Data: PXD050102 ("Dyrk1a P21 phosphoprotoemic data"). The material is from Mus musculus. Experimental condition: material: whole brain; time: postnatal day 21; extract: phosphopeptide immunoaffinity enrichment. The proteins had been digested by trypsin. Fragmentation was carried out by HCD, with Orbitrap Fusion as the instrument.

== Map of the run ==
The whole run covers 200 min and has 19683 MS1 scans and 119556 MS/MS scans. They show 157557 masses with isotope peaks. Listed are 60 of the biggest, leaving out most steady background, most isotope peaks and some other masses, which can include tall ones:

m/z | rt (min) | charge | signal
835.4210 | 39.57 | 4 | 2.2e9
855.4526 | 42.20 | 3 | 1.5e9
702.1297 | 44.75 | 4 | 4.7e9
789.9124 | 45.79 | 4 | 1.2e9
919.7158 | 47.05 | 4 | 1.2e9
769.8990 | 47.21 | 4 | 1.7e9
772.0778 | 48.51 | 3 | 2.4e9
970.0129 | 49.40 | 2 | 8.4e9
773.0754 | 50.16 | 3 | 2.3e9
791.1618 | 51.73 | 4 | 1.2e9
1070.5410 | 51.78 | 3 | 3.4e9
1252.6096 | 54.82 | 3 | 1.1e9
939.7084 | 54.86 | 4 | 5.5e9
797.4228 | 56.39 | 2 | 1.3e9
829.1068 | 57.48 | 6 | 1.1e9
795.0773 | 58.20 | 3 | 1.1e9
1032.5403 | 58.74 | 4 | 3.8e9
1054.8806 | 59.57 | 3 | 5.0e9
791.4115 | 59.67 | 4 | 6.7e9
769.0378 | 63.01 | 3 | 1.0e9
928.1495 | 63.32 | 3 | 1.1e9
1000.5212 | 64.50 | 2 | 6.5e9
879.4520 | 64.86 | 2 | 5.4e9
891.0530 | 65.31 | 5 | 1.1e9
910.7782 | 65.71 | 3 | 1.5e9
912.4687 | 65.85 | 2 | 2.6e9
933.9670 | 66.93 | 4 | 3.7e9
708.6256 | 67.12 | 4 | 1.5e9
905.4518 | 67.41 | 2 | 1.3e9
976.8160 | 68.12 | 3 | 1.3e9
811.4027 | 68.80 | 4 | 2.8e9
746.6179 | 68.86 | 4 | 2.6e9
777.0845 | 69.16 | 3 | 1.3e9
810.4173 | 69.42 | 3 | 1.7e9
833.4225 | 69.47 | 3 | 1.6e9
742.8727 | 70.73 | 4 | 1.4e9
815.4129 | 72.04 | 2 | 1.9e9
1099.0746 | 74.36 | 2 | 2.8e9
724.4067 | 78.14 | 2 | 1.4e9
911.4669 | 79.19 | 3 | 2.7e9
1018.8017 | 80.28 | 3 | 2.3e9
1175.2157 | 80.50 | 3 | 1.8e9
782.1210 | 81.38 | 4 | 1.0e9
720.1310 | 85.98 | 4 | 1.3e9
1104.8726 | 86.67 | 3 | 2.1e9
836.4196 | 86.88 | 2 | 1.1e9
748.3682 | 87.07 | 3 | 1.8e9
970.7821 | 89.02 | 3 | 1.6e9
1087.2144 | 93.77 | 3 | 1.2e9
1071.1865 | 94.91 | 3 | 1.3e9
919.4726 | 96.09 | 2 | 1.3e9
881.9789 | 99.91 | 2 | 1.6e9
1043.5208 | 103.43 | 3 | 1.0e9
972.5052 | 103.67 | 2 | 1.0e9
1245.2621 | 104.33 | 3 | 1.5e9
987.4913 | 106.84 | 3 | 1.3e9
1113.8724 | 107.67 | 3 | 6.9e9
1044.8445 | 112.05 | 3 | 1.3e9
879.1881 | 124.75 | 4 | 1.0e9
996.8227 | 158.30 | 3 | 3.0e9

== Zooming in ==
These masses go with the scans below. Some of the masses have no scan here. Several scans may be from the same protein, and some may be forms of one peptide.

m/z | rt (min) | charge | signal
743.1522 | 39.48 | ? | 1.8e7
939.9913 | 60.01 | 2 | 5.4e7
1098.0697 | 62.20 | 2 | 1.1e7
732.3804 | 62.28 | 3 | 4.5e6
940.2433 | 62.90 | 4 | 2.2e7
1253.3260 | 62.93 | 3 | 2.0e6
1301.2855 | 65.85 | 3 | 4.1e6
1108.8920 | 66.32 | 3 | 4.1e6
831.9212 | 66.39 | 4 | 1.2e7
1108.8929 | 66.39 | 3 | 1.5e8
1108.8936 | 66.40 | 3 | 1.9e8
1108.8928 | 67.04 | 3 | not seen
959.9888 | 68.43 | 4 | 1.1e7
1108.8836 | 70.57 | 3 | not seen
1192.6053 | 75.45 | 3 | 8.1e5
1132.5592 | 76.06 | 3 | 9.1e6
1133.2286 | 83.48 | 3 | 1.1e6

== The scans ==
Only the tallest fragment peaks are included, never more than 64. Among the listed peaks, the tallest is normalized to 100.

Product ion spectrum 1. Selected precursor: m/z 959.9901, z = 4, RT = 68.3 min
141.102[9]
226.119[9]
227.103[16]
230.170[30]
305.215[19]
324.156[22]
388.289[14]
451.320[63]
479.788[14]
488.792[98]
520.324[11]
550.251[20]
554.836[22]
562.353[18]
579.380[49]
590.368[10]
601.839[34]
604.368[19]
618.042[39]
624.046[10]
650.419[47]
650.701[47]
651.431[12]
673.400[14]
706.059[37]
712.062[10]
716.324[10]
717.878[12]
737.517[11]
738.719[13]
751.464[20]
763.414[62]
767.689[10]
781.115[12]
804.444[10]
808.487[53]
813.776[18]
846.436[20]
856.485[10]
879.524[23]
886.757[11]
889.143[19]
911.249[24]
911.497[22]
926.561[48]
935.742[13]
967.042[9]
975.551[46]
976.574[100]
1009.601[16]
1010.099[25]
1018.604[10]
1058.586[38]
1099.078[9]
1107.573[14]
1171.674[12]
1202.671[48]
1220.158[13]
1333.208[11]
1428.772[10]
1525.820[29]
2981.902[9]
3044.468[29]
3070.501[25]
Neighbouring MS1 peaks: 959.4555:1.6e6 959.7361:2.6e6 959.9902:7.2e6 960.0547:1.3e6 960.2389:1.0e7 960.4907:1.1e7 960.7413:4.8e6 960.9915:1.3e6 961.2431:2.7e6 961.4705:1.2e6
Sequences that fit:
* (tmtpro)-K(tmtpro)TSNS(ph)VEK(tmtpro)T(ph)PS(ph)PPEPEPAGTAQK(tmtpro) (confidence 90%)
* (tmtpro)-K(tmtpro)TS(ph)NSVEK(tmtpro)T(ph)PS(ph)PPEPEPAGTAQK(tmtpro) (confidence 5%)
Positional isomers that this scan does not fully resolve.
From: a variant or close relative of Breast carcinoma-amplified sequence 1 homolog (Bcas1, Q80YN3)
Matched peaks for the first candidate:
141.102[9] ?
226.119[9] int. PAG
227.103[16] int. PE
230.170[30] ?
305.215[19] tag ion
324.156[22] int. PPE
388.289[14] ?
451.320[63] y1
479.788[14] y7-H2O^2+
488.792[98] y7^2+
520.324[11] b4^2+
550.251[20] int. PPEPE
554.836[22] b5-H3PO4^2+
562.353[18] y2-NH3
579.380[49] y2
590.368[10] ?
601.839[34] y9^2+
604.368[19] b6-H3PO4^2+
618.042[39] ?
624.046[10] ?
650.419[47] y3
650.701[47] ?
651.431[12] ?
673.400[14] ?
706.059[37] ?
712.062[10] ?
716.324[10] ?
717.878[12] b7^2+
737.517[11] b1
738.719[13] ?
751.464[20] y4
763.414[62] y12^2+
767.689[10] ?
781.115[12] ?
804.444[10] ?
808.487[53] y5
813.776[18] ?
846.436[20] ?
856.485[10] ?
879.524[23] y6
886.757[11] ?
889.143[19] ?
911.249[24] ?
911.497[22] ?
926.561[48] ?
935.742[13] ?
967.042[9] ?
975.551[46] b9-H3PO4^2+
976.574[100] y7
1009.601[16] ?
1010.099[25] ?
1018.604[10] ?
1058.586[38] ?
1099.078[9] ?
1107.573[14] b11-H3PO4^2+
1171.674[12] ?
1202.671[48] y9
1220.158[13] ?
1333.208[11] ?
1428.772[10] y11
1525.820[29] y12
2981.902[9] ?
3044.468[29] ?
3070.501[25] ?

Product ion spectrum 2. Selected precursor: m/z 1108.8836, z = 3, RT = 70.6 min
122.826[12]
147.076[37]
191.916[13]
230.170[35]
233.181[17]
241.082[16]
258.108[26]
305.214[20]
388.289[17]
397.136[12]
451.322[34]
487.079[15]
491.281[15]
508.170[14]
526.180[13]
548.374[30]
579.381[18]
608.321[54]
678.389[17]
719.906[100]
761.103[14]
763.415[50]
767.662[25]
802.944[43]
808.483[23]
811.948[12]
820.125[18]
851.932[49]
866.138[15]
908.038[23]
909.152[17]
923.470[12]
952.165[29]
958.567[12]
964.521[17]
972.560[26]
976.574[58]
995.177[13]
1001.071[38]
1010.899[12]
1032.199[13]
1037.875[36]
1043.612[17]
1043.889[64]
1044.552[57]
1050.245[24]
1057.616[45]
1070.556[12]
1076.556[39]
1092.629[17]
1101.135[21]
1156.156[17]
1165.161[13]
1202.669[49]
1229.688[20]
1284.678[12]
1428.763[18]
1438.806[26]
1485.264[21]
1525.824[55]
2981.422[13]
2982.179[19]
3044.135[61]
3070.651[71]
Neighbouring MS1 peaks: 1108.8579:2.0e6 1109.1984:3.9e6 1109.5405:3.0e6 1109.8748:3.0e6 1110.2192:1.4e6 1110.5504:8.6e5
Sequences that fit:
* (tmtpro)-T(ph)SNSVEK(tmtpro)TPS(ph)PPEPEPAGTAQK(tmtpro) (confidence 15%)
* (tmtpro)-TSNS(ph)VEK(tmtpro)TPS(ph)PPEPEPAGTAQK(tmtpro) (confidence 15%)
* (tmtpro)-TS(ph)NSVEK(tmtpro)TPS(ph)PPEPEPAGTAQK(tmtpro) (confidence 10%)
* (tmtpro)-TS(ph)NS(ph)VEK(tmtpro)TPSPPEPEPAGTAQK(tmtpro) (confidence 10%)
Positional isomers that this scan does not fully resolve.
From: Breast carcinoma-amplified sequence 1 homolog (Bcas1, Q80YN3), if the peptide is right
Matched peaks for the first candidate:
122.826[12] ?
147.076[37] ?
191.916[13] ?
230.170[35] ?
233.181[17] ?
241.082[16] ?
258.108[26] ?
305.214[20] tag ion
388.289[17] ?
397.136[12] ?
451.322[34] y1
487.079[15] ?
491.281[15] ?
508.170[14] ?
526.180[13] ?
548.374[30] ?
579.381[18] y2
608.321[54] ?
678.389[17] ?
719.906[100] ?
761.103[14] ?
763.415[50] y12^2+
767.662[25] ?
802.944[43] ?
808.483[23] y5
811.948[12] ?
820.125[18] ?
851.932[49] ?
866.138[15] ?
908.038[23] ?
909.152[17] ?
923.470[12] ?
952.165[29] ?
958.567[12] y7-H2O
964.521[17] ?
972.560[26] ?
976.574[58] y7
995.177[13] ?
1001.071[38] ?
1010.899[12] ?
1032.199[13] ?
1037.875[36] ?
1043.612[17] ?
1043.889[64] ?
1044.552[57] ?
1050.245[24] ?
1057.616[45] ?
1070.556[12] ?
1076.556[39] ?
1092.629[17] ?
1101.135[21] ?
1156.156[17] ?
1165.161[13] ?
1202.669[49] y9
1229.688[20] ?
1284.678[12] ?
1428.763[18] y11
1438.806[26] ?
1485.264[21] ?
1525.824[55] y12
2981.422[13] ?
2982.179[19] ?
3044.135[61] ?
3070.651[71] ?

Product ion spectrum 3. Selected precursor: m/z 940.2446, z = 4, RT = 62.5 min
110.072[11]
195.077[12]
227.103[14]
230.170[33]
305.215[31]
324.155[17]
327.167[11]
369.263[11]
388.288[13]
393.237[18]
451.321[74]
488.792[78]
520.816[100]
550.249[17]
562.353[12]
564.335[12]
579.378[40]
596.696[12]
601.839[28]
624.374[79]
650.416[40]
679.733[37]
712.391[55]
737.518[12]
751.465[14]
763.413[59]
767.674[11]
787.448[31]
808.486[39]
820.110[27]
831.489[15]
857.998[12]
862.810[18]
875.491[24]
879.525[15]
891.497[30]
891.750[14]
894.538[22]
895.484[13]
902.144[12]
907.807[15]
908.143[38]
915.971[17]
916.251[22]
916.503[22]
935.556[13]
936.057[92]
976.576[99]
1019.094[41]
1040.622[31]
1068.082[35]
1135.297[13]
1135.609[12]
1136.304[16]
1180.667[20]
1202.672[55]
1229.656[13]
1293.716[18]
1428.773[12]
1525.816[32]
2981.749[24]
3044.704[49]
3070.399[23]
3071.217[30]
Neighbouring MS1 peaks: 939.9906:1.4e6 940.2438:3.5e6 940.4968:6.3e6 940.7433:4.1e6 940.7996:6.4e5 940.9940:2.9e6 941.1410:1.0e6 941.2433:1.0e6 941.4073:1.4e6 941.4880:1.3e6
Sequences that fit:
* (tmtpro)-K(tmtpro)TS(ph)N(deam)S(ph)VEK(tmtpro)TPSPPEPEPAGTAQK(tmtpro) (confidence 40%)
* (tmtpro)-K(tmtpro)TSNSVEK(tmtpro)T(ph)PS(ph)PPEPEPAGTAQK(tmtpro) selected as M+1 (confidence 20%)
* (tmtpro)-K(tmtpro)TSNS(ph)VEK(tmtpro)TPS(ph)PPEPEPAGTAQK(tmtpro) selected as M+1 (confidence 10%)
* (tmtpro)-K(tmtpro)TS(ph)NSVEK(tmtpro)TPS(ph)PPEPEPAGTAQK(tmtpro) selected as M+1 (confidence 10%)
From: a variant or close relative of Breast carcinoma-amplified sequence 1 homolog (Bcas1, Q80YN3), if the peptide is right
Matched peaks for the first candidate:
110.072[11] ?
195.077[12] ?
227.103[14] ?
230.170[33] ?
305.215[31] tag ion
324.155[17] int. PPE
327.167[11] int. PAGT
369.263[11] b1^2+
388.288[13] ?
393.237[18] ?
451.321[74] y1
488.792[78] y7^2+
520.816[100] ?
550.249[17] int. PPEPE
562.353[12] y2-NH3
564.335[12] ?
579.378[40] y2
596.696[12] ?
601.839[28] y9^2+
624.374[79] ?
650.416[40] y3
679.733[37] ?
712.391[55] ?
737.518[12] b1
751.465[14] y4
763.413[59] y12^2+
767.674[11] ?
787.448[31] ?
808.486[39] y5
820.110[27] ?
831.489[15] ?
857.998[12] ?
862.810[18] ?
875.491[24] ?
879.525[15] y6
891.497[30] ?
891.750[14] ?
894.538[22] ?
895.484[13] ?
902.144[12] ?
907.807[15] ?
908.143[38] ?
915.971[17] ?
916.251[22] ?
916.503[22] ?
935.556[13] ?
936.057[92] ?
976.576[99] y7
1019.094[41] ?
1040.622[31] ?
1068.082[35] b11-H3PO4^2+
1135.297[13] ?
1135.609[12] ?
1136.304[16] ?
1180.667[20] ?
1202.672[55] y9
1229.656[13] b14-H3PO4^2+
1293.716[18] ?
1428.773[12] y11
1525.816[32] y12
2981.749[24] ?
3044.704[49] ?
3070.399[23] ?
3071.217[30] ?

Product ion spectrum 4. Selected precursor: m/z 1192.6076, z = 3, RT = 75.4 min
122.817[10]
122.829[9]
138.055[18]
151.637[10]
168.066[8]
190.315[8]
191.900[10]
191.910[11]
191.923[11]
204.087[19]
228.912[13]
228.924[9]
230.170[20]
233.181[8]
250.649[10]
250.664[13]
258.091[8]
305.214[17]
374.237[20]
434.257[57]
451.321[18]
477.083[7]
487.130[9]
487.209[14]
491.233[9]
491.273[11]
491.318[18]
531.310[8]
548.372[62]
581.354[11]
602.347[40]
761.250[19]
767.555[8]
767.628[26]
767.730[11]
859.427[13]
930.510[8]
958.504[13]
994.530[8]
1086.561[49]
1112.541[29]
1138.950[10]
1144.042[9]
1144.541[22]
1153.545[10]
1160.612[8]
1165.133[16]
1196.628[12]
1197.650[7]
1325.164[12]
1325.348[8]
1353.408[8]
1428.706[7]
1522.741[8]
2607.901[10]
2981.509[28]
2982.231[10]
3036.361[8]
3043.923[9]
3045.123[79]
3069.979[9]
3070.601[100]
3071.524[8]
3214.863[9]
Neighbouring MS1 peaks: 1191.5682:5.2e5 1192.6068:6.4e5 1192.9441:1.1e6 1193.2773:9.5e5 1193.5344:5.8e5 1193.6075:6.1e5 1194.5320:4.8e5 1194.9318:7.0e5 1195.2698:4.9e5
Sequences that fit:
* (tmtpro)-EPAPC(cam)VQPPTVEANAM(ox)QTGDK(tmtpro)T(ph)PK(tmtpro) selected as M+1 (confidence 75%)
* (tmtpro)-EPAPC(cam)VQPPTVEANAM(ox)QT(ph)GDK(tmtpro)TPK(tmtpro) selected as M+1 (confidence 5%)
Positional isomers that this scan does not fully resolve.
From: Breast carcinoma-amplified sequence 1 homolog (Bcas1, Q80YN3)
Matched peaks for the first candidate:
122.817[10] ?
122.829[9] ?
138.055[18] ?
151.637[10] ?
168.066[8] ?
190.315[8] ?
191.900[10] ?
191.910[11] ?
191.923[11] ?
204.087[19] ?
228.912[13] ?
228.924[9] ?
230.170[20] ?
233.181[8] ?
250.649[10] ?
250.664[13] ?
258.091[8] ?
305.214[17] tag ion
374.237[20] ?
434.257[57] b1
451.321[18] y1
477.083[7] ?
487.130[9] ?
487.209[14] ?
491.233[9] ?
491.273[11] ?
491.318[18] ?
531.310[8] b2
548.372[62] y2
581.354[11] y4^2+
602.347[40] b3
761.250[19] ?
767.555[8] ?
767.628[26] ?
767.730[11] ?
859.427[13] b5
930.510[8] a6
958.504[13] b6
994.530[8] ?
1086.561[49] b7
1112.541[29] ?
1138.950[10] ?
1144.042[9] ?
1144.541[22] ?
1153.545[10] ?
1160.612[8] ?
1165.133[16] ?
1196.628[12] ?
1197.650[7] ?
1325.164[12] ?
1325.348[8] ?
1353.408[8] ?
1428.706[7] ?
1522.741[8] y22^2+
2607.901[10] ?
2981.509[28] ?
2982.231[10] ?
3036.361[8] ?
3043.923[9] ?
3045.123[79] ?
3069.979[9] ?
3070.601[100] ?
3071.524[8] ?
3214.863[9] ?

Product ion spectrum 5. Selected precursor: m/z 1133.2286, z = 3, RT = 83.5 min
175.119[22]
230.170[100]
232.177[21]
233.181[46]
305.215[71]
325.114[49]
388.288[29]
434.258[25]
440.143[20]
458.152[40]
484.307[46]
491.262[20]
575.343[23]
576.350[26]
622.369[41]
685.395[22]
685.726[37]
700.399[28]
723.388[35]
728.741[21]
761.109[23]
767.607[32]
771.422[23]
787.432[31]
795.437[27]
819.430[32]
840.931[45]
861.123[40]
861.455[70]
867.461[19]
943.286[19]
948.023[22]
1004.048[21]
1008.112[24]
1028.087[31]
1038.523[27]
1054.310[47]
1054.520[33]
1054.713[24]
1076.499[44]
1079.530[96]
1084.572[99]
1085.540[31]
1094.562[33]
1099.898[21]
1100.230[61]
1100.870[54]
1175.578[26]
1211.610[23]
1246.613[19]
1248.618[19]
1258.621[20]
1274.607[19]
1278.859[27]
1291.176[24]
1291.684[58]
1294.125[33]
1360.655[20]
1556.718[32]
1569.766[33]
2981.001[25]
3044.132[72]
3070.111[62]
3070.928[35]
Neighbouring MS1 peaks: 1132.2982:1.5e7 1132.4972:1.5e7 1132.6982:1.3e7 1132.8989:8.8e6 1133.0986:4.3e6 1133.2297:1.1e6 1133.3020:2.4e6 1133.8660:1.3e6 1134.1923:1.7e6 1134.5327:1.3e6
Sequences that fit:
* (tmtpro)-S(ph)VK(tmtpro)EDTLSTGAEENAVC(cam)ESPVETVR selected as M+2 (confidence 80%)
From: Breast carcinoma-amplified sequence 1 homolog (Bcas1, Q80YN3), if the peptide is right
Matched peaks:
175.119[22] y1
230.170[100] ?
232.177[21] ?
233.181[46] ?
305.215[71] tag ion
325.114[49] ?
388.288[29] ?
434.258[25] ?
440.143[20] ?
458.152[40] ?
484.307[46] ?
491.262[20] ?
575.343[23] b5-H3PO4^2+
576.350[26] ?
622.369[41] ?
685.395[22] ?
685.726[37] ?
700.399[28] y6
723.388[35] ?
728.741[21] ?
761.109[23] ?
767.607[32] ?
771.422[23] ?
787.432[31] y7
795.437[27] ?
819.430[32] ?
840.931[45] ?
861.123[40] ?
861.455[70] ?
867.461[19] ?
943.286[19] ?
948.023[22] ?
1004.048[21] ?
1008.112[24] ?
1028.087[31] ?
1038.523[27] ?
1054.310[47] ?
1054.520[33] ?
1054.713[24] ?
1076.499[44] y9
1079.530[96] ?
1084.572[99] ?
1085.540[31] ?
1094.562[33] ?
1099.898[21] precursor-H3PO4^3+
1100.230[61] precursor-H3PO4^3+ M+1
1100.870[54] ?
1175.578[26] y10
1211.610[23] ?
1246.613[19] y11
1248.618[19] ?
1258.621[20] ?
1274.607[19] ?
1278.859[27] ?
1291.176[24] ?
1291.684[58] ?
1294.125[33] ?
1360.655[20] y12
1556.718[32] ?
1569.766[33] ?
2981.001[25] ?
3044.132[72] ?
3070.111[62] ?
3070.928[35] ?

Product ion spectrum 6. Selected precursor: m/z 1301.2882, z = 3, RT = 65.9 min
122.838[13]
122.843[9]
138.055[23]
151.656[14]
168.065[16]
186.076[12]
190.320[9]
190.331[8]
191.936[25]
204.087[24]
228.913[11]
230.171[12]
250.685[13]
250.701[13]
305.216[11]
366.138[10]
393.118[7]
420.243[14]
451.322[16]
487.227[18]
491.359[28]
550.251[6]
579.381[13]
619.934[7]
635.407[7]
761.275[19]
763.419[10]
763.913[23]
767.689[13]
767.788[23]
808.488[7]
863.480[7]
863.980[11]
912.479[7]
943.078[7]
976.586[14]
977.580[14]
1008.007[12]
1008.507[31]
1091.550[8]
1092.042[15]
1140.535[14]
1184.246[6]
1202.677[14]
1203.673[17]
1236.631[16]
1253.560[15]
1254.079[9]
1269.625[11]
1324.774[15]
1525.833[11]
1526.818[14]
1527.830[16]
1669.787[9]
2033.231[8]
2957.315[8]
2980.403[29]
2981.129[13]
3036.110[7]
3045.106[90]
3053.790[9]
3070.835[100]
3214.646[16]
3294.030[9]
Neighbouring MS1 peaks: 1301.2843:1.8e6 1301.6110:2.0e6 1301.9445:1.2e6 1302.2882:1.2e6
Sequences that fit:
* (tmtpro)-DSS(ph)C(cam)QTSNSVEK(tmtpro)TPS(ph)PPEPEPAGTAQK(tmtpro) (confidence 25%)
* (tmtpro)-DS(ph)SC(cam)QTSNSVEK(tmtpro)TPS(ph)PPEPEPAGTAQK(tmtpro) (confidence 20%)
* (tmtpro)-DSSC(cam)QT(ph)SNSVEK(tmtpro)TPS(ph)PPEPEPAGTAQK(tmtpro) (confidence 10%)
* (tmtpro)-DSSC(cam)QTS(ph)NSVEK(tmtpro)TPS(ph)PPEPEPAGTAQK(tmtpro) (confidence 10%)
Positional isomers that this scan does not fully resolve.
From: Breast carcinoma-amplified sequence 1 homolog (Bcas1, Q80YN3), if the peptide is right
Matched peaks for the first candidate:
122.838[13] ?
122.843[9] ?
138.055[23] ?
151.656[14] ?
168.065[16] ?
186.076[12] ?
190.320[9] ?
190.331[8] ?
191.936[25] ?
204.087[24] ?
228.913[11] ?
230.171[12] ?
250.685[13] ?
250.701[13] ?
305.216[11] tag ion
366.138[10] ?
393.118[7] ?
420.243[14] b1
451.322[16] y1
487.227[18] ?
491.359[28] ?
550.251[6] ?
579.381[13] y2
619.934[7] ?
635.407[7] ?
761.275[19] ?
763.419[10] y12^2+
763.913[23] ?
767.689[13] ?
767.788[23] ?
808.488[7] y5
863.480[7] ?
863.980[11] ?
912.479[7] ?
943.078[7] ?
976.586[14] y7
977.580[14] ?
1008.007[12] b13-H3PO4^2+
1008.507[31] ?
1091.550[8] ?
1092.042[15] ?
1140.535[14] ?
1184.246[6] ?
1202.677[14] y9
1203.673[17] y9 M+1
1236.631[16] ?
1253.560[15] ?
1254.079[9] ?
1269.625[11] ?
1324.774[15] ?
1525.833[11] y12
1526.818[14] ?
1527.830[16] ?
1669.787[9] ?
2033.231[8] ?
2957.315[8] ?
2980.403[29] ?
2981.129[13] ?
3036.110[7] ?
3045.106[90] ?
3053.790[9] ?
3070.835[100] ?
3214.646[16] ?
3294.030[9] ?

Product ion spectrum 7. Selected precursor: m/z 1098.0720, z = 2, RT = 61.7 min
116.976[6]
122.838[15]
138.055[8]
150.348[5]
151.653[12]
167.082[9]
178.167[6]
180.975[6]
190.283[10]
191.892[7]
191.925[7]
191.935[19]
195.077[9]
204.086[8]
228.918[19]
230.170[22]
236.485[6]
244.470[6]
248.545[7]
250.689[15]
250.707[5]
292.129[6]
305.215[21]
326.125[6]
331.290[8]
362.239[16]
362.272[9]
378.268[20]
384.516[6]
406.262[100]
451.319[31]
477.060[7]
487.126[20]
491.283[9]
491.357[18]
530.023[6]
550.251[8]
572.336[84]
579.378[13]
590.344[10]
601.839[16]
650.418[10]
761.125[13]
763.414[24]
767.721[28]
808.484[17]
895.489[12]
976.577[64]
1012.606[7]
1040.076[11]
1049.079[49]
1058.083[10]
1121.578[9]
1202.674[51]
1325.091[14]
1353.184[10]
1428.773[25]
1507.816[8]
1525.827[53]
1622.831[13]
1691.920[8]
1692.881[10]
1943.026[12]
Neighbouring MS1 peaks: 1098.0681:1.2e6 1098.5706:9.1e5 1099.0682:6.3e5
Against scan 1, this peptide measures about 1641.80 Da lighter. Shared peaks include scan 1's y3, y5, y7, y9, y9^2+, y11, y12 and y12^2+.
Sequences that fit:
* (tmtpro)-TPS(ph)PPEPEPAGTAQK(tmtpro) (confidence 99%)
From: Breast carcinoma-amplified sequence 1 homolog (Bcas1, Q80YN3)
Matched peaks:
116.976[6] ?
122.838[15] ?
138.055[8] ?
150.348[5] ?
151.653[12] ?
167.082[9] ?
178.167[6] ?
180.975[6] ?
190.283[10] ?
191.892[7] ?
191.925[7] ?
191.935[19] ?
195.077[9] ?
204.086[8] ?
228.918[19] ?
230.170[22] ?
236.485[6] ?
244.470[6] ?
248.545[7] ?
250.689[15] ?
250.707[5] ?
292.129[6] ?
305.215[21] tag ion
326.125[6] ?
331.290[8] ?
362.239[16] ?
362.272[9] ?
378.268[20] a1
384.516[6] ?
406.262[100] b1
451.319[31] y1
477.060[7] ?
487.126[20] ?
491.283[9] ?
491.357[18] ?
530.023[6] ?
550.251[8] int. PPEPE
572.336[84] b3-H3PO4
579.378[13] y2
590.344[10] ?
601.839[16] y9^2+
650.418[10] y3
761.125[13] ?
763.414[24] y12^2+
767.721[28] ?
808.484[17] y5
895.489[12] b6-H3PO4
976.577[64] y7
1012.606[7] ?
1040.076[11] ?
1049.079[49] precursor-H3PO4^2+
1058.083[10] ?
1121.578[9] b8-H3PO4
1202.674[51] y9
1325.091[14] ?
1353.184[10] ?
1428.773[25] y11
1507.816[8] y12-H2O
1525.827[53] y12
1622.831[13] ?
1691.920[8] ?
1692.881[10] ?
1943.026[12] ?

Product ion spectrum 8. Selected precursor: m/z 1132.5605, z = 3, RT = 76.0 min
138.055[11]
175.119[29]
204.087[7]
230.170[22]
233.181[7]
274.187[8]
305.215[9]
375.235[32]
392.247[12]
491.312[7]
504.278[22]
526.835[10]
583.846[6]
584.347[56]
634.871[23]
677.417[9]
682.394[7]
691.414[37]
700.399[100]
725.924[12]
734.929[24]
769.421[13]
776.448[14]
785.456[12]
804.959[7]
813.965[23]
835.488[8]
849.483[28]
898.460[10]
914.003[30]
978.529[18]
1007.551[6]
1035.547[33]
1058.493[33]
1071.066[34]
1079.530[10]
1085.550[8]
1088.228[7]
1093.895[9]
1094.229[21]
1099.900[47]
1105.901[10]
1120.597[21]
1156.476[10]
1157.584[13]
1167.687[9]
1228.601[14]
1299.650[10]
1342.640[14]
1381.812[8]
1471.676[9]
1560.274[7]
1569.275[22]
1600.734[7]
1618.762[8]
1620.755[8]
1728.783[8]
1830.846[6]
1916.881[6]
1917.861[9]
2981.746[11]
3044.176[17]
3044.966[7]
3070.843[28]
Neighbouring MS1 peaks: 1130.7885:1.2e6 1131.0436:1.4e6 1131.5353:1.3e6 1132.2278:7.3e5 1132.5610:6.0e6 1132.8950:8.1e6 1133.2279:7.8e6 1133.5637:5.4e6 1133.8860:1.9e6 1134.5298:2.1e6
Sequences that fit:
* (tmtpro)-SVK(tmtpro)EDTLSTGAEENAVC(cam)ES(ph)PVETVR (confidence 99%)
From: Breast carcinoma-amplified sequence 1 homolog (Bcas1, Q80YN3)
Matched peaks:
138.055[11] ?
175.119[29] y1
204.087[7] ?
230.170[22] ?
233.181[7] ?
274.187[8] y2
305.215[9] tag ion
375.235[32] y3
392.247[12] b1
491.312[7] b2
504.278[22] y4
526.835[10] b4^2+
583.846[6] ?
584.347[56] b5^2+
634.871[23] b6^2+
677.417[9] ?
682.394[7] y6-H2O
691.414[37] b7^2+
700.399[100] y6
725.924[12] b8-H2O^2+
734.929[24] b8^2+
769.421[13] y7-H3PO4
776.448[14] b9-H2O^2+
785.456[12] b9^2+
804.959[7] b10-H2O^2+
813.965[23] b10^2+
835.488[8] ?
849.483[28] b11^2+
898.460[10] y8-H3PO4
914.003[30] b12^2+
978.529[18] b13^2+
1007.551[6] ?
1035.547[33] b14^2+
1058.493[33] y9-H3PO4
1071.066[34] b15^2+
1079.530[10] ?
1085.550[8] ?
1088.228[7] ?
1093.895[9] ?
1094.229[21] ?
1099.900[47] precursor-H3PO4^3+
1105.901[10] ?
1120.597[21] b16^2+
1156.476[10] y9
1157.584[13] ?
1167.687[9] b5
1228.601[14] y11-H3PO4
1299.650[10] b19-H3PO4^2+
1342.640[14] y12-H3PO4
1381.812[8] b7
1471.676[9] y13-H3PO4
1560.274[7] ?
1569.275[22] ?
1600.734[7] y14-H3PO4
1618.762[8] ?
1620.755[8] ?
1728.783[8] y16-H3PO4
1830.846[6] ?
1916.881[6] y18-H3PO4
1917.861[9] ?
2981.746[11] ?
3044.176[17] ?
3044.966[7] ?
3070.843[28] ?

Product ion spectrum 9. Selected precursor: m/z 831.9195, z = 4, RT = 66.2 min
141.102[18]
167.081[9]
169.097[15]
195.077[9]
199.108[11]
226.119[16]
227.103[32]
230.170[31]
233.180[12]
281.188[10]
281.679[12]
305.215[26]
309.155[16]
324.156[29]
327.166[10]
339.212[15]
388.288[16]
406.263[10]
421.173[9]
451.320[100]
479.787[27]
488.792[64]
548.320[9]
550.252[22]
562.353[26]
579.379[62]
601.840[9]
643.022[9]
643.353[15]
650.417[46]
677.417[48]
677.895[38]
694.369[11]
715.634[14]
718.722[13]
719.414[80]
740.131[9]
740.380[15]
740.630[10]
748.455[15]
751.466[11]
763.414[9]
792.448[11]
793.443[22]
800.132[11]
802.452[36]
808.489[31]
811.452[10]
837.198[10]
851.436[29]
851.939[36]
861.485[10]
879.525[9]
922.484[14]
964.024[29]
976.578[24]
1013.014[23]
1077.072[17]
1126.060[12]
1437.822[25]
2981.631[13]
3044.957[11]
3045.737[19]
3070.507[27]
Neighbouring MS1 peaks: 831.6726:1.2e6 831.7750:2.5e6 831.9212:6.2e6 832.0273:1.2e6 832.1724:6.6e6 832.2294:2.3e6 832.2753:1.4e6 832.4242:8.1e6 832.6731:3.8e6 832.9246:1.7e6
Compared with scan 1, the neutral mass is about 512.28 Da lighter. Recurring here: scan 1's y3, y4, y5, y6, y7, y7^2+, y9^2+ and y12^2+.
Sequences that fit:
* (tmtpro)-TSNSVEK(tmtpro)T(ph)PS(ph)PPEPEPAGTAQK(tmtpro) (confidence 99%)
From: Breast carcinoma-amplified sequence 1 homolog (Bcas1, Q80YN3)
Matched peaks:
141.102[18] int. PA-CO
167.081[9] ?
169.097[15] int. PA
195.077[9] ?
199.108[11] int. PE-CO
226.119[16] int. PAG
227.103[32] int. PE
230.170[31] ?
233.180[12] ?
281.188[10] ?
281.679[12] y2-NH3^2+
305.215[26] tag ion
309.155[16] ?
324.156[29] int. PPE
327.166[10] int. PAGT
339.212[15] ?
388.288[16] ?
406.263[10] b1
421.173[9] ?
451.320[100] y1
479.787[27] y7-H2O^2+
488.792[64] y7^2+
548.320[9] ?
550.252[22] int. PPEPE
562.353[26] y2-NH3
579.379[62] y2
601.840[9] y9^2+
643.022[9] ?
643.353[15] ?
650.417[46] y3
677.417[48] ?
677.895[38] b7^2+
694.369[11] b4
715.634[14] ?
718.722[13] ?
719.414[80] b8-H3PO4^2+
740.131[9] ?
740.380[15] ?
740.630[10] ?
748.455[15] int. SVEK(tmtpro)
751.466[11] y4
763.414[9] y12^2+
792.448[11] ?
793.443[22] b5
800.132[11] ?
802.452[36] ?
808.489[31] y5
811.452[10] ?
837.198[10] ?
851.436[29] b10-H3PO4^2+
851.939[36] b10-H3PO4^2+ M+1
861.485[10] ?
879.525[9] y6
922.484[14] b6
964.024[29] ?
976.578[24] y7
1013.014[23] b13-H3PO4^2+
1077.072[17] ?
1126.060[12] b15-H3PO4^2+
1437.822[25] b8-H3PO4
2981.631[13] ?
3044.957[11] ?
3045.737[19] ?
3070.507[27] ?

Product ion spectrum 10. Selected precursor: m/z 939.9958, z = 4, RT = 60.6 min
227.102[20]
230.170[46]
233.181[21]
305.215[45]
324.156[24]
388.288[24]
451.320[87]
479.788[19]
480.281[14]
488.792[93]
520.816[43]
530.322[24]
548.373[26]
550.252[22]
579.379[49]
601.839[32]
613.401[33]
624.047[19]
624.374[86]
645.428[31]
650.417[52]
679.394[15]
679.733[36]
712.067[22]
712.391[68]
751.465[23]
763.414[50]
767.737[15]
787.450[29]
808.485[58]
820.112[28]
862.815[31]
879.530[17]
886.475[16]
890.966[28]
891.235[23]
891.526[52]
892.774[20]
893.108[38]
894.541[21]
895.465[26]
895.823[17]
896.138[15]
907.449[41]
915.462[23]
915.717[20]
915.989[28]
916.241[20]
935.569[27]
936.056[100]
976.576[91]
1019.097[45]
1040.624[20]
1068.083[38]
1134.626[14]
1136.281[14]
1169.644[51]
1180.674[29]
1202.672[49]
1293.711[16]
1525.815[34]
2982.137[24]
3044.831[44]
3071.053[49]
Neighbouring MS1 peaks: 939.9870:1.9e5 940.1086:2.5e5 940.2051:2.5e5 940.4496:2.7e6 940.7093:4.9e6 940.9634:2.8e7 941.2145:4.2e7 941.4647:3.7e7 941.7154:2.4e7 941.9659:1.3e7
Sequences that fit:
* (tmtpro)-K(tmtpro)TSNSVEK(tmtpro)T(ph)PS(ph)PPEPEPAGTAQK(tmtpro) (confidence 40%)
* (tmtpro)-K(tmtpro)TSNS(ph)VEK(tmtpro)TPS(ph)PPEPEPAGTAQK(tmtpro) (confidence 25%)
* (tmtpro)-K(tmtpro)TS(ph)NSVEK(tmtpro)TPS(ph)PPEPEPAGTAQK(tmtpro) (confidence 15%)
* (tmtpro)-K(tmtpro)T(ph)SNSVEK(tmtpro)TPS(ph)PPEPEPAGTAQK(tmtpro) (confidence 5%)
Positional isomers that this scan does not fully resolve.
From: a variant or close relative of Breast carcinoma-amplified sequence 1 homolog (Bcas1, Q80YN3)
Matched peaks for the first candidate:
227.102[20] ?
230.170[46] ?
233.181[21] ?
305.215[45] tag ion
324.156[24] int. PPE
388.288[24] ?
451.320[87] y1
479.788[19] y7-H2O^2+
480.281[14] y7-NH3^2+
488.792[93] y7^2+
520.816[43] ?
530.322[24] ?
548.373[26] ?
550.252[22] int. PPEPE
579.379[49] y2
601.839[32] y9^2+
613.401[33] ?
624.047[19] ?
624.374[86] ?
645.428[31] ?
650.417[52] y3
679.394[15] ?
679.733[36] ?
712.067[22] ?
712.391[68] ?
751.465[23] y4
763.414[50] y12^2+
767.737[15] ?
787.450[29] ?
808.485[58] y5
820.112[28] ?
862.815[31] ?
879.530[17] y6
886.475[16] ?
890.966[28] ?
891.235[23] ?
891.526[52] ?
892.774[20] ?
893.108[38] ?
894.541[21] ?
895.465[26] ?
895.823[17] ?
896.138[15] ?
907.449[41] ?
915.462[23] ?
915.717[20] ?
915.989[28] ?
916.241[20] ?
935.569[27] b9-H3PO4^2+
936.056[100] ?
976.576[91] y7
1019.097[45] ?
1040.624[20] ?
1068.083[38] ?
1134.626[14] ?
1136.281[14] ?
1169.644[51] ?
1180.674[29] ?
1202.672[49] y9
1293.711[16] ?
1525.815[34] y12
2982.137[24] ?
3044.831[44] ?
3071.053[49] ?

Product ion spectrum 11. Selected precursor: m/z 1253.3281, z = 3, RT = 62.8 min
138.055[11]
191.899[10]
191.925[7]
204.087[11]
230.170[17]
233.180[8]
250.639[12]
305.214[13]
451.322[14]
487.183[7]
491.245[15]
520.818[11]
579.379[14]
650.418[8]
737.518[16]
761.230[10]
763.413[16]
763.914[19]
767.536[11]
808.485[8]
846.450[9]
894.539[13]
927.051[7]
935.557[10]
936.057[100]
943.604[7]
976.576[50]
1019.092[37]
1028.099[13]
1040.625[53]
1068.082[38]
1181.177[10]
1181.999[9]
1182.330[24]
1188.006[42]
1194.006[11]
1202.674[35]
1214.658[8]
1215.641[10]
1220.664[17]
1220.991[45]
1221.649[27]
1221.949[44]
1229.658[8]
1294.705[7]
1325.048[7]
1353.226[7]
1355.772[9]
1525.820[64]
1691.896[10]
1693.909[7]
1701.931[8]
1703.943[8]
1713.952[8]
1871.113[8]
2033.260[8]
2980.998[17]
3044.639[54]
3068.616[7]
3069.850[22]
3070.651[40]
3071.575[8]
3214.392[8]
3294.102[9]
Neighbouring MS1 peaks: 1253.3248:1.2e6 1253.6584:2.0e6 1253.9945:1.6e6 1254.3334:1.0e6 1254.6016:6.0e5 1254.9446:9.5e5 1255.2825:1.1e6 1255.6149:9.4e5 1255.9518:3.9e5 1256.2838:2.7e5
Compared with scan 1, this peptide measures about 78.97 Da lighter. Recurring here: that scan's y1, y2, y3, y5, y7, y9, y12 and y12^2+.
Sequences that fit:
* (tmtpro)-K(tmtpro)TSN(deam)S(ph)VEK(tmtpro)T(ph)PSPPEPEPAGTAQK(tmtpro) (confidence 60%)
* (tmtpro)-K(tmtpro)TSNSVEK(tmtpro)T(ph)PS(ph)PPEPEPAGTAQK(tmtpro) selected as M+1 (confidence 10%)
* (tmtpro)-K(tmtpro)TS(ph)NSVEK(tmtpro)TPS(ph)PPEPEPAGTAQK(tmtpro) selected as M+1 (confidence 5%)
From: a variant or close relative of Breast carcinoma-amplified sequence 1 homolog (Bcas1, Q80YN3), if the peptide is right
Matched peaks for the first candidate:
138.055[11] ?
191.899[10] ?
191.925[7] ?
204.087[11] ?
230.170[17] ?
233.180[8] ?
250.639[12] ?
305.214[13] tag ion
451.322[14] y1
487.183[7] ?
491.245[15] ?
520.818[11] b4^2+
579.379[14] y2
650.418[8] y3
737.518[16] b1
761.230[10] ?
763.413[16] y12^2+
763.914[19] y12^2+ M+1
767.536[11] ?
808.485[8] y5
846.450[9] y14-H2O^2+
894.539[13] ?
927.051[7] ?
935.557[10] ?
936.057[100] ?
943.604[7] ?
976.576[50] y7
1019.092[37] ?
1028.099[13] ?
1040.625[53] b4
1068.082[38] b11-H3PO4^2+
1181.177[10] ?
1181.999[9] ?
1182.330[24] ?
1188.006[42] ?
1194.006[11] ?
1202.674[35] y9
1214.658[8] ?
1215.641[10] ?
1220.664[17] precursor-H3PO4^3+
1220.991[45] precursor-H3PO4^3+ M+1
1221.649[27] ?
1221.949[44] ?
1229.658[8] b14-H3PO4^2+
1294.705[7] ?
1325.048[7] ?
1353.226[7] ?
1355.772[9] ?
1525.820[64] y12
1691.896[10] y14-H2O
1693.909[7] ?
1701.931[8] ?
1703.943[8] ?
1713.952[8] ?
1871.113[8] ?
2033.260[8] ?
2980.998[17] ?
3044.639[54] ?
3068.616[7] ?
3069.850[22] ?
3070.651[40] ?
3071.575[8] ?
3214.392[8] ?
3294.102[9] ?

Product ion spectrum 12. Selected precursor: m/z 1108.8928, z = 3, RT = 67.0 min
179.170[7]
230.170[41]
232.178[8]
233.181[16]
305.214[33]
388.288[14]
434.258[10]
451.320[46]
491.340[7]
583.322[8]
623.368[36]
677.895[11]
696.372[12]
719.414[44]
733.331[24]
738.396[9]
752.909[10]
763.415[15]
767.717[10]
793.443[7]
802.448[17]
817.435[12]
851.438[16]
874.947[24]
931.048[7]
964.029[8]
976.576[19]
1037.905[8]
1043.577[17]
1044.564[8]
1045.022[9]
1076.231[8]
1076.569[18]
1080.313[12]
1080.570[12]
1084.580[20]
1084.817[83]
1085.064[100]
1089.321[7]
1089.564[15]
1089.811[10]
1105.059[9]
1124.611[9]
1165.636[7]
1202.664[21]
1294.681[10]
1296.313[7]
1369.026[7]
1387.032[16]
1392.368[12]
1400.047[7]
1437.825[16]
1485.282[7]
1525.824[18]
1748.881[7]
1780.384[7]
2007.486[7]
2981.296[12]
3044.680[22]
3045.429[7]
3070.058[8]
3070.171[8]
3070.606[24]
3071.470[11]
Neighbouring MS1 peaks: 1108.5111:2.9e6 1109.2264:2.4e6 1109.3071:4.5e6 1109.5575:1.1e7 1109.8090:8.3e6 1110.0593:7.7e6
Same neutral mass as scan 9, in a different charge state. The peaks in common include scan 9's b5, b7^2+, y1, y7 and y12^2+.
Sequences that fit:
* (tmtpro)-TSNSVEK(tmtpro)T(ph)PS(ph)PPEPEPAGTAQK(tmtpro) (confidence 90%)
From: Breast carcinoma-amplified sequence 1 homolog (Bcas1, Q80YN3)
Matched peaks:
179.170[7] ?
230.170[41] ?
232.178[8] ?
233.181[16] ?
305.214[33] tag ion
388.288[14] ?
434.258[10] ?
451.320[46] y1
491.340[7] ?
583.322[8] ?
623.368[36] ?
677.895[11] b7^2+
696.372[12] ?
719.414[44] b8-H3PO4^2+
733.331[24] ?
738.396[9] ?
752.909[10] ?
763.415[15] y12^2+
767.717[10] ?
793.443[7] b5
802.448[17] ?
817.435[12] ?
851.438[16] b10-H3PO4^2+
874.947[24] ?
931.048[7] ?
964.029[8] ?
976.576[19] y7
1037.905[8] ?
1043.577[17] ?
1044.564[8] ?
1045.022[9] ?
1076.231[8] precursor-H3PO4^3+
1076.569[18] precursor-H3PO4^3+ M+1
1080.313[12] ?
1080.570[12] ?
1084.580[20] ?
1084.817[83] ?
1085.064[100] ?
1089.321[7] ?
1089.564[15] ?
1089.811[10] ?
1105.059[9] ?
1124.611[9] ?
1165.636[7] ?
1202.664[21] y9
1294.681[10] ?
1296.313[7] ?
1369.026[7] ?
1387.032[16] ?
1392.368[12] ?
1400.047[7] ?
1437.825[16] b8-H3PO4
1485.282[7] ?
1525.824[18] y12
1748.881[7] ?
1780.384[7] ?
2007.486[7] ?
2981.296[12] ?
3044.680[22] ?
3045.429[7] ?
3070.058[8] ?
3070.171[8] ?
3070.606[24] ?
3071.470[11] ?

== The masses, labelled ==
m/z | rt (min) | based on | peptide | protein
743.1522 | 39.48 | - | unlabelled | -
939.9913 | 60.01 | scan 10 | (tmtpro)-K(tmtpro)TSNSVEK(tmtpro)T(ph)PS(ph)PPEPEPAGTAQK(tmtpro) (site uncertain) | a variant or close relative of Bcas1
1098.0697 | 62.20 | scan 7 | (tmtpro)-TPS(ph)PPEPEPAGTAQK(tmtpro) | Bcas1
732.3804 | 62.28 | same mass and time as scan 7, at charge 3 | (tmtpro)-TPS(ph)PPEPEPAGTAQK(tmtpro) | Bcas1
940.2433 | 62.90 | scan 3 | (tmtpro)-K(tmtpro)TS(ph)N(deam)S(ph)VEK(tmtpro)TPSPPEPEPAGTAQK(tmtpro) (only a guess) | a variant or close relative of Bcas1, if the peptide is right
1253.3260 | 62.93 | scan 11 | (tmtpro)-K(tmtpro)TSN(deam)S(ph)VEK(tmtpro)T(ph)PSPPEPEPAGTAQK(tmtpro) (uncertain) | a variant or close relative of Bcas1, if the peptide is right
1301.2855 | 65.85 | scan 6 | (tmtpro)-DSS(ph)C(cam)QTSNSVEK(tmtpro)TPS(ph)PPEPEPAGTAQK(tmtpro) (only a guess) | Bcas1, if the peptide is right
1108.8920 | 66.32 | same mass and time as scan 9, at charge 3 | (tmtpro)-TSNSVEK(tmtpro)T(ph)PS(ph)PPEPEPAGTAQK(tmtpro) | Bcas1
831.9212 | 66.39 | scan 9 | (tmtpro)-TSNSVEK(tmtpro)T(ph)PS(ph)PPEPEPAGTAQK(tmtpro) | Bcas1
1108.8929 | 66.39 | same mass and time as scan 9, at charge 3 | (tmtpro)-TSNSVEK(tmtpro)T(ph)PS(ph)PPEPEPAGTAQK(tmtpro) | Bcas1
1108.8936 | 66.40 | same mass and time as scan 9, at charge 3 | (tmtpro)-TSNSVEK(tmtpro)T(ph)PS(ph)PPEPEPAGTAQK(tmtpro) | Bcas1
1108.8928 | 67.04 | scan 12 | (tmtpro)-TSNSVEK(tmtpro)T(ph)PS(ph)PPEPEPAGTAQK(tmtpro) | Bcas1
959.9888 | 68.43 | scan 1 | (tmtpro)-K(tmtpro)TSNS(ph)VEK(tmtpro)T(ph)PS(ph)PPEPEPAGTAQK(tmtpro) (site uncertain) | a variant or close relative of Bcas1
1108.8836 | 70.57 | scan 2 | (tmtpro)-T(ph)SNSVEK(tmtpro)TPS(ph)PPEPEPAGTAQK(tmtpro) (only a guess) | Bcas1, if the peptide is right
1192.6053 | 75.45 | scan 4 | (tmtpro)-EPAPC(cam)VQPPTVEANAM(ox)QTGDK(tmtpro)T(ph)PK(tmtpro) selected as M+1 (site uncertain) | Bcas1
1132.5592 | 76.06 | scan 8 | (tmtpro)-SVK(tmtpro)EDTLSTGAEENAVC(cam)ES(ph)PVETVR | Bcas1
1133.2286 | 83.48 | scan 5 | (tmtpro)-S(ph)VK(tmtpro)EDTLSTGAEENAVC(cam)ESPVETVR selected as M+2 (uncertain) | Bcas1, if the peptide is right

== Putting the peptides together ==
- Scans 1, 4, 7, 8, 9, 10 and 12: 5 peptides of Breast carcinoma-amplified sequence 1 homolog (Bcas1, Q80YN3) or of its close relatives. Scans 2, 3, 5, 6 and 11 may belong here too.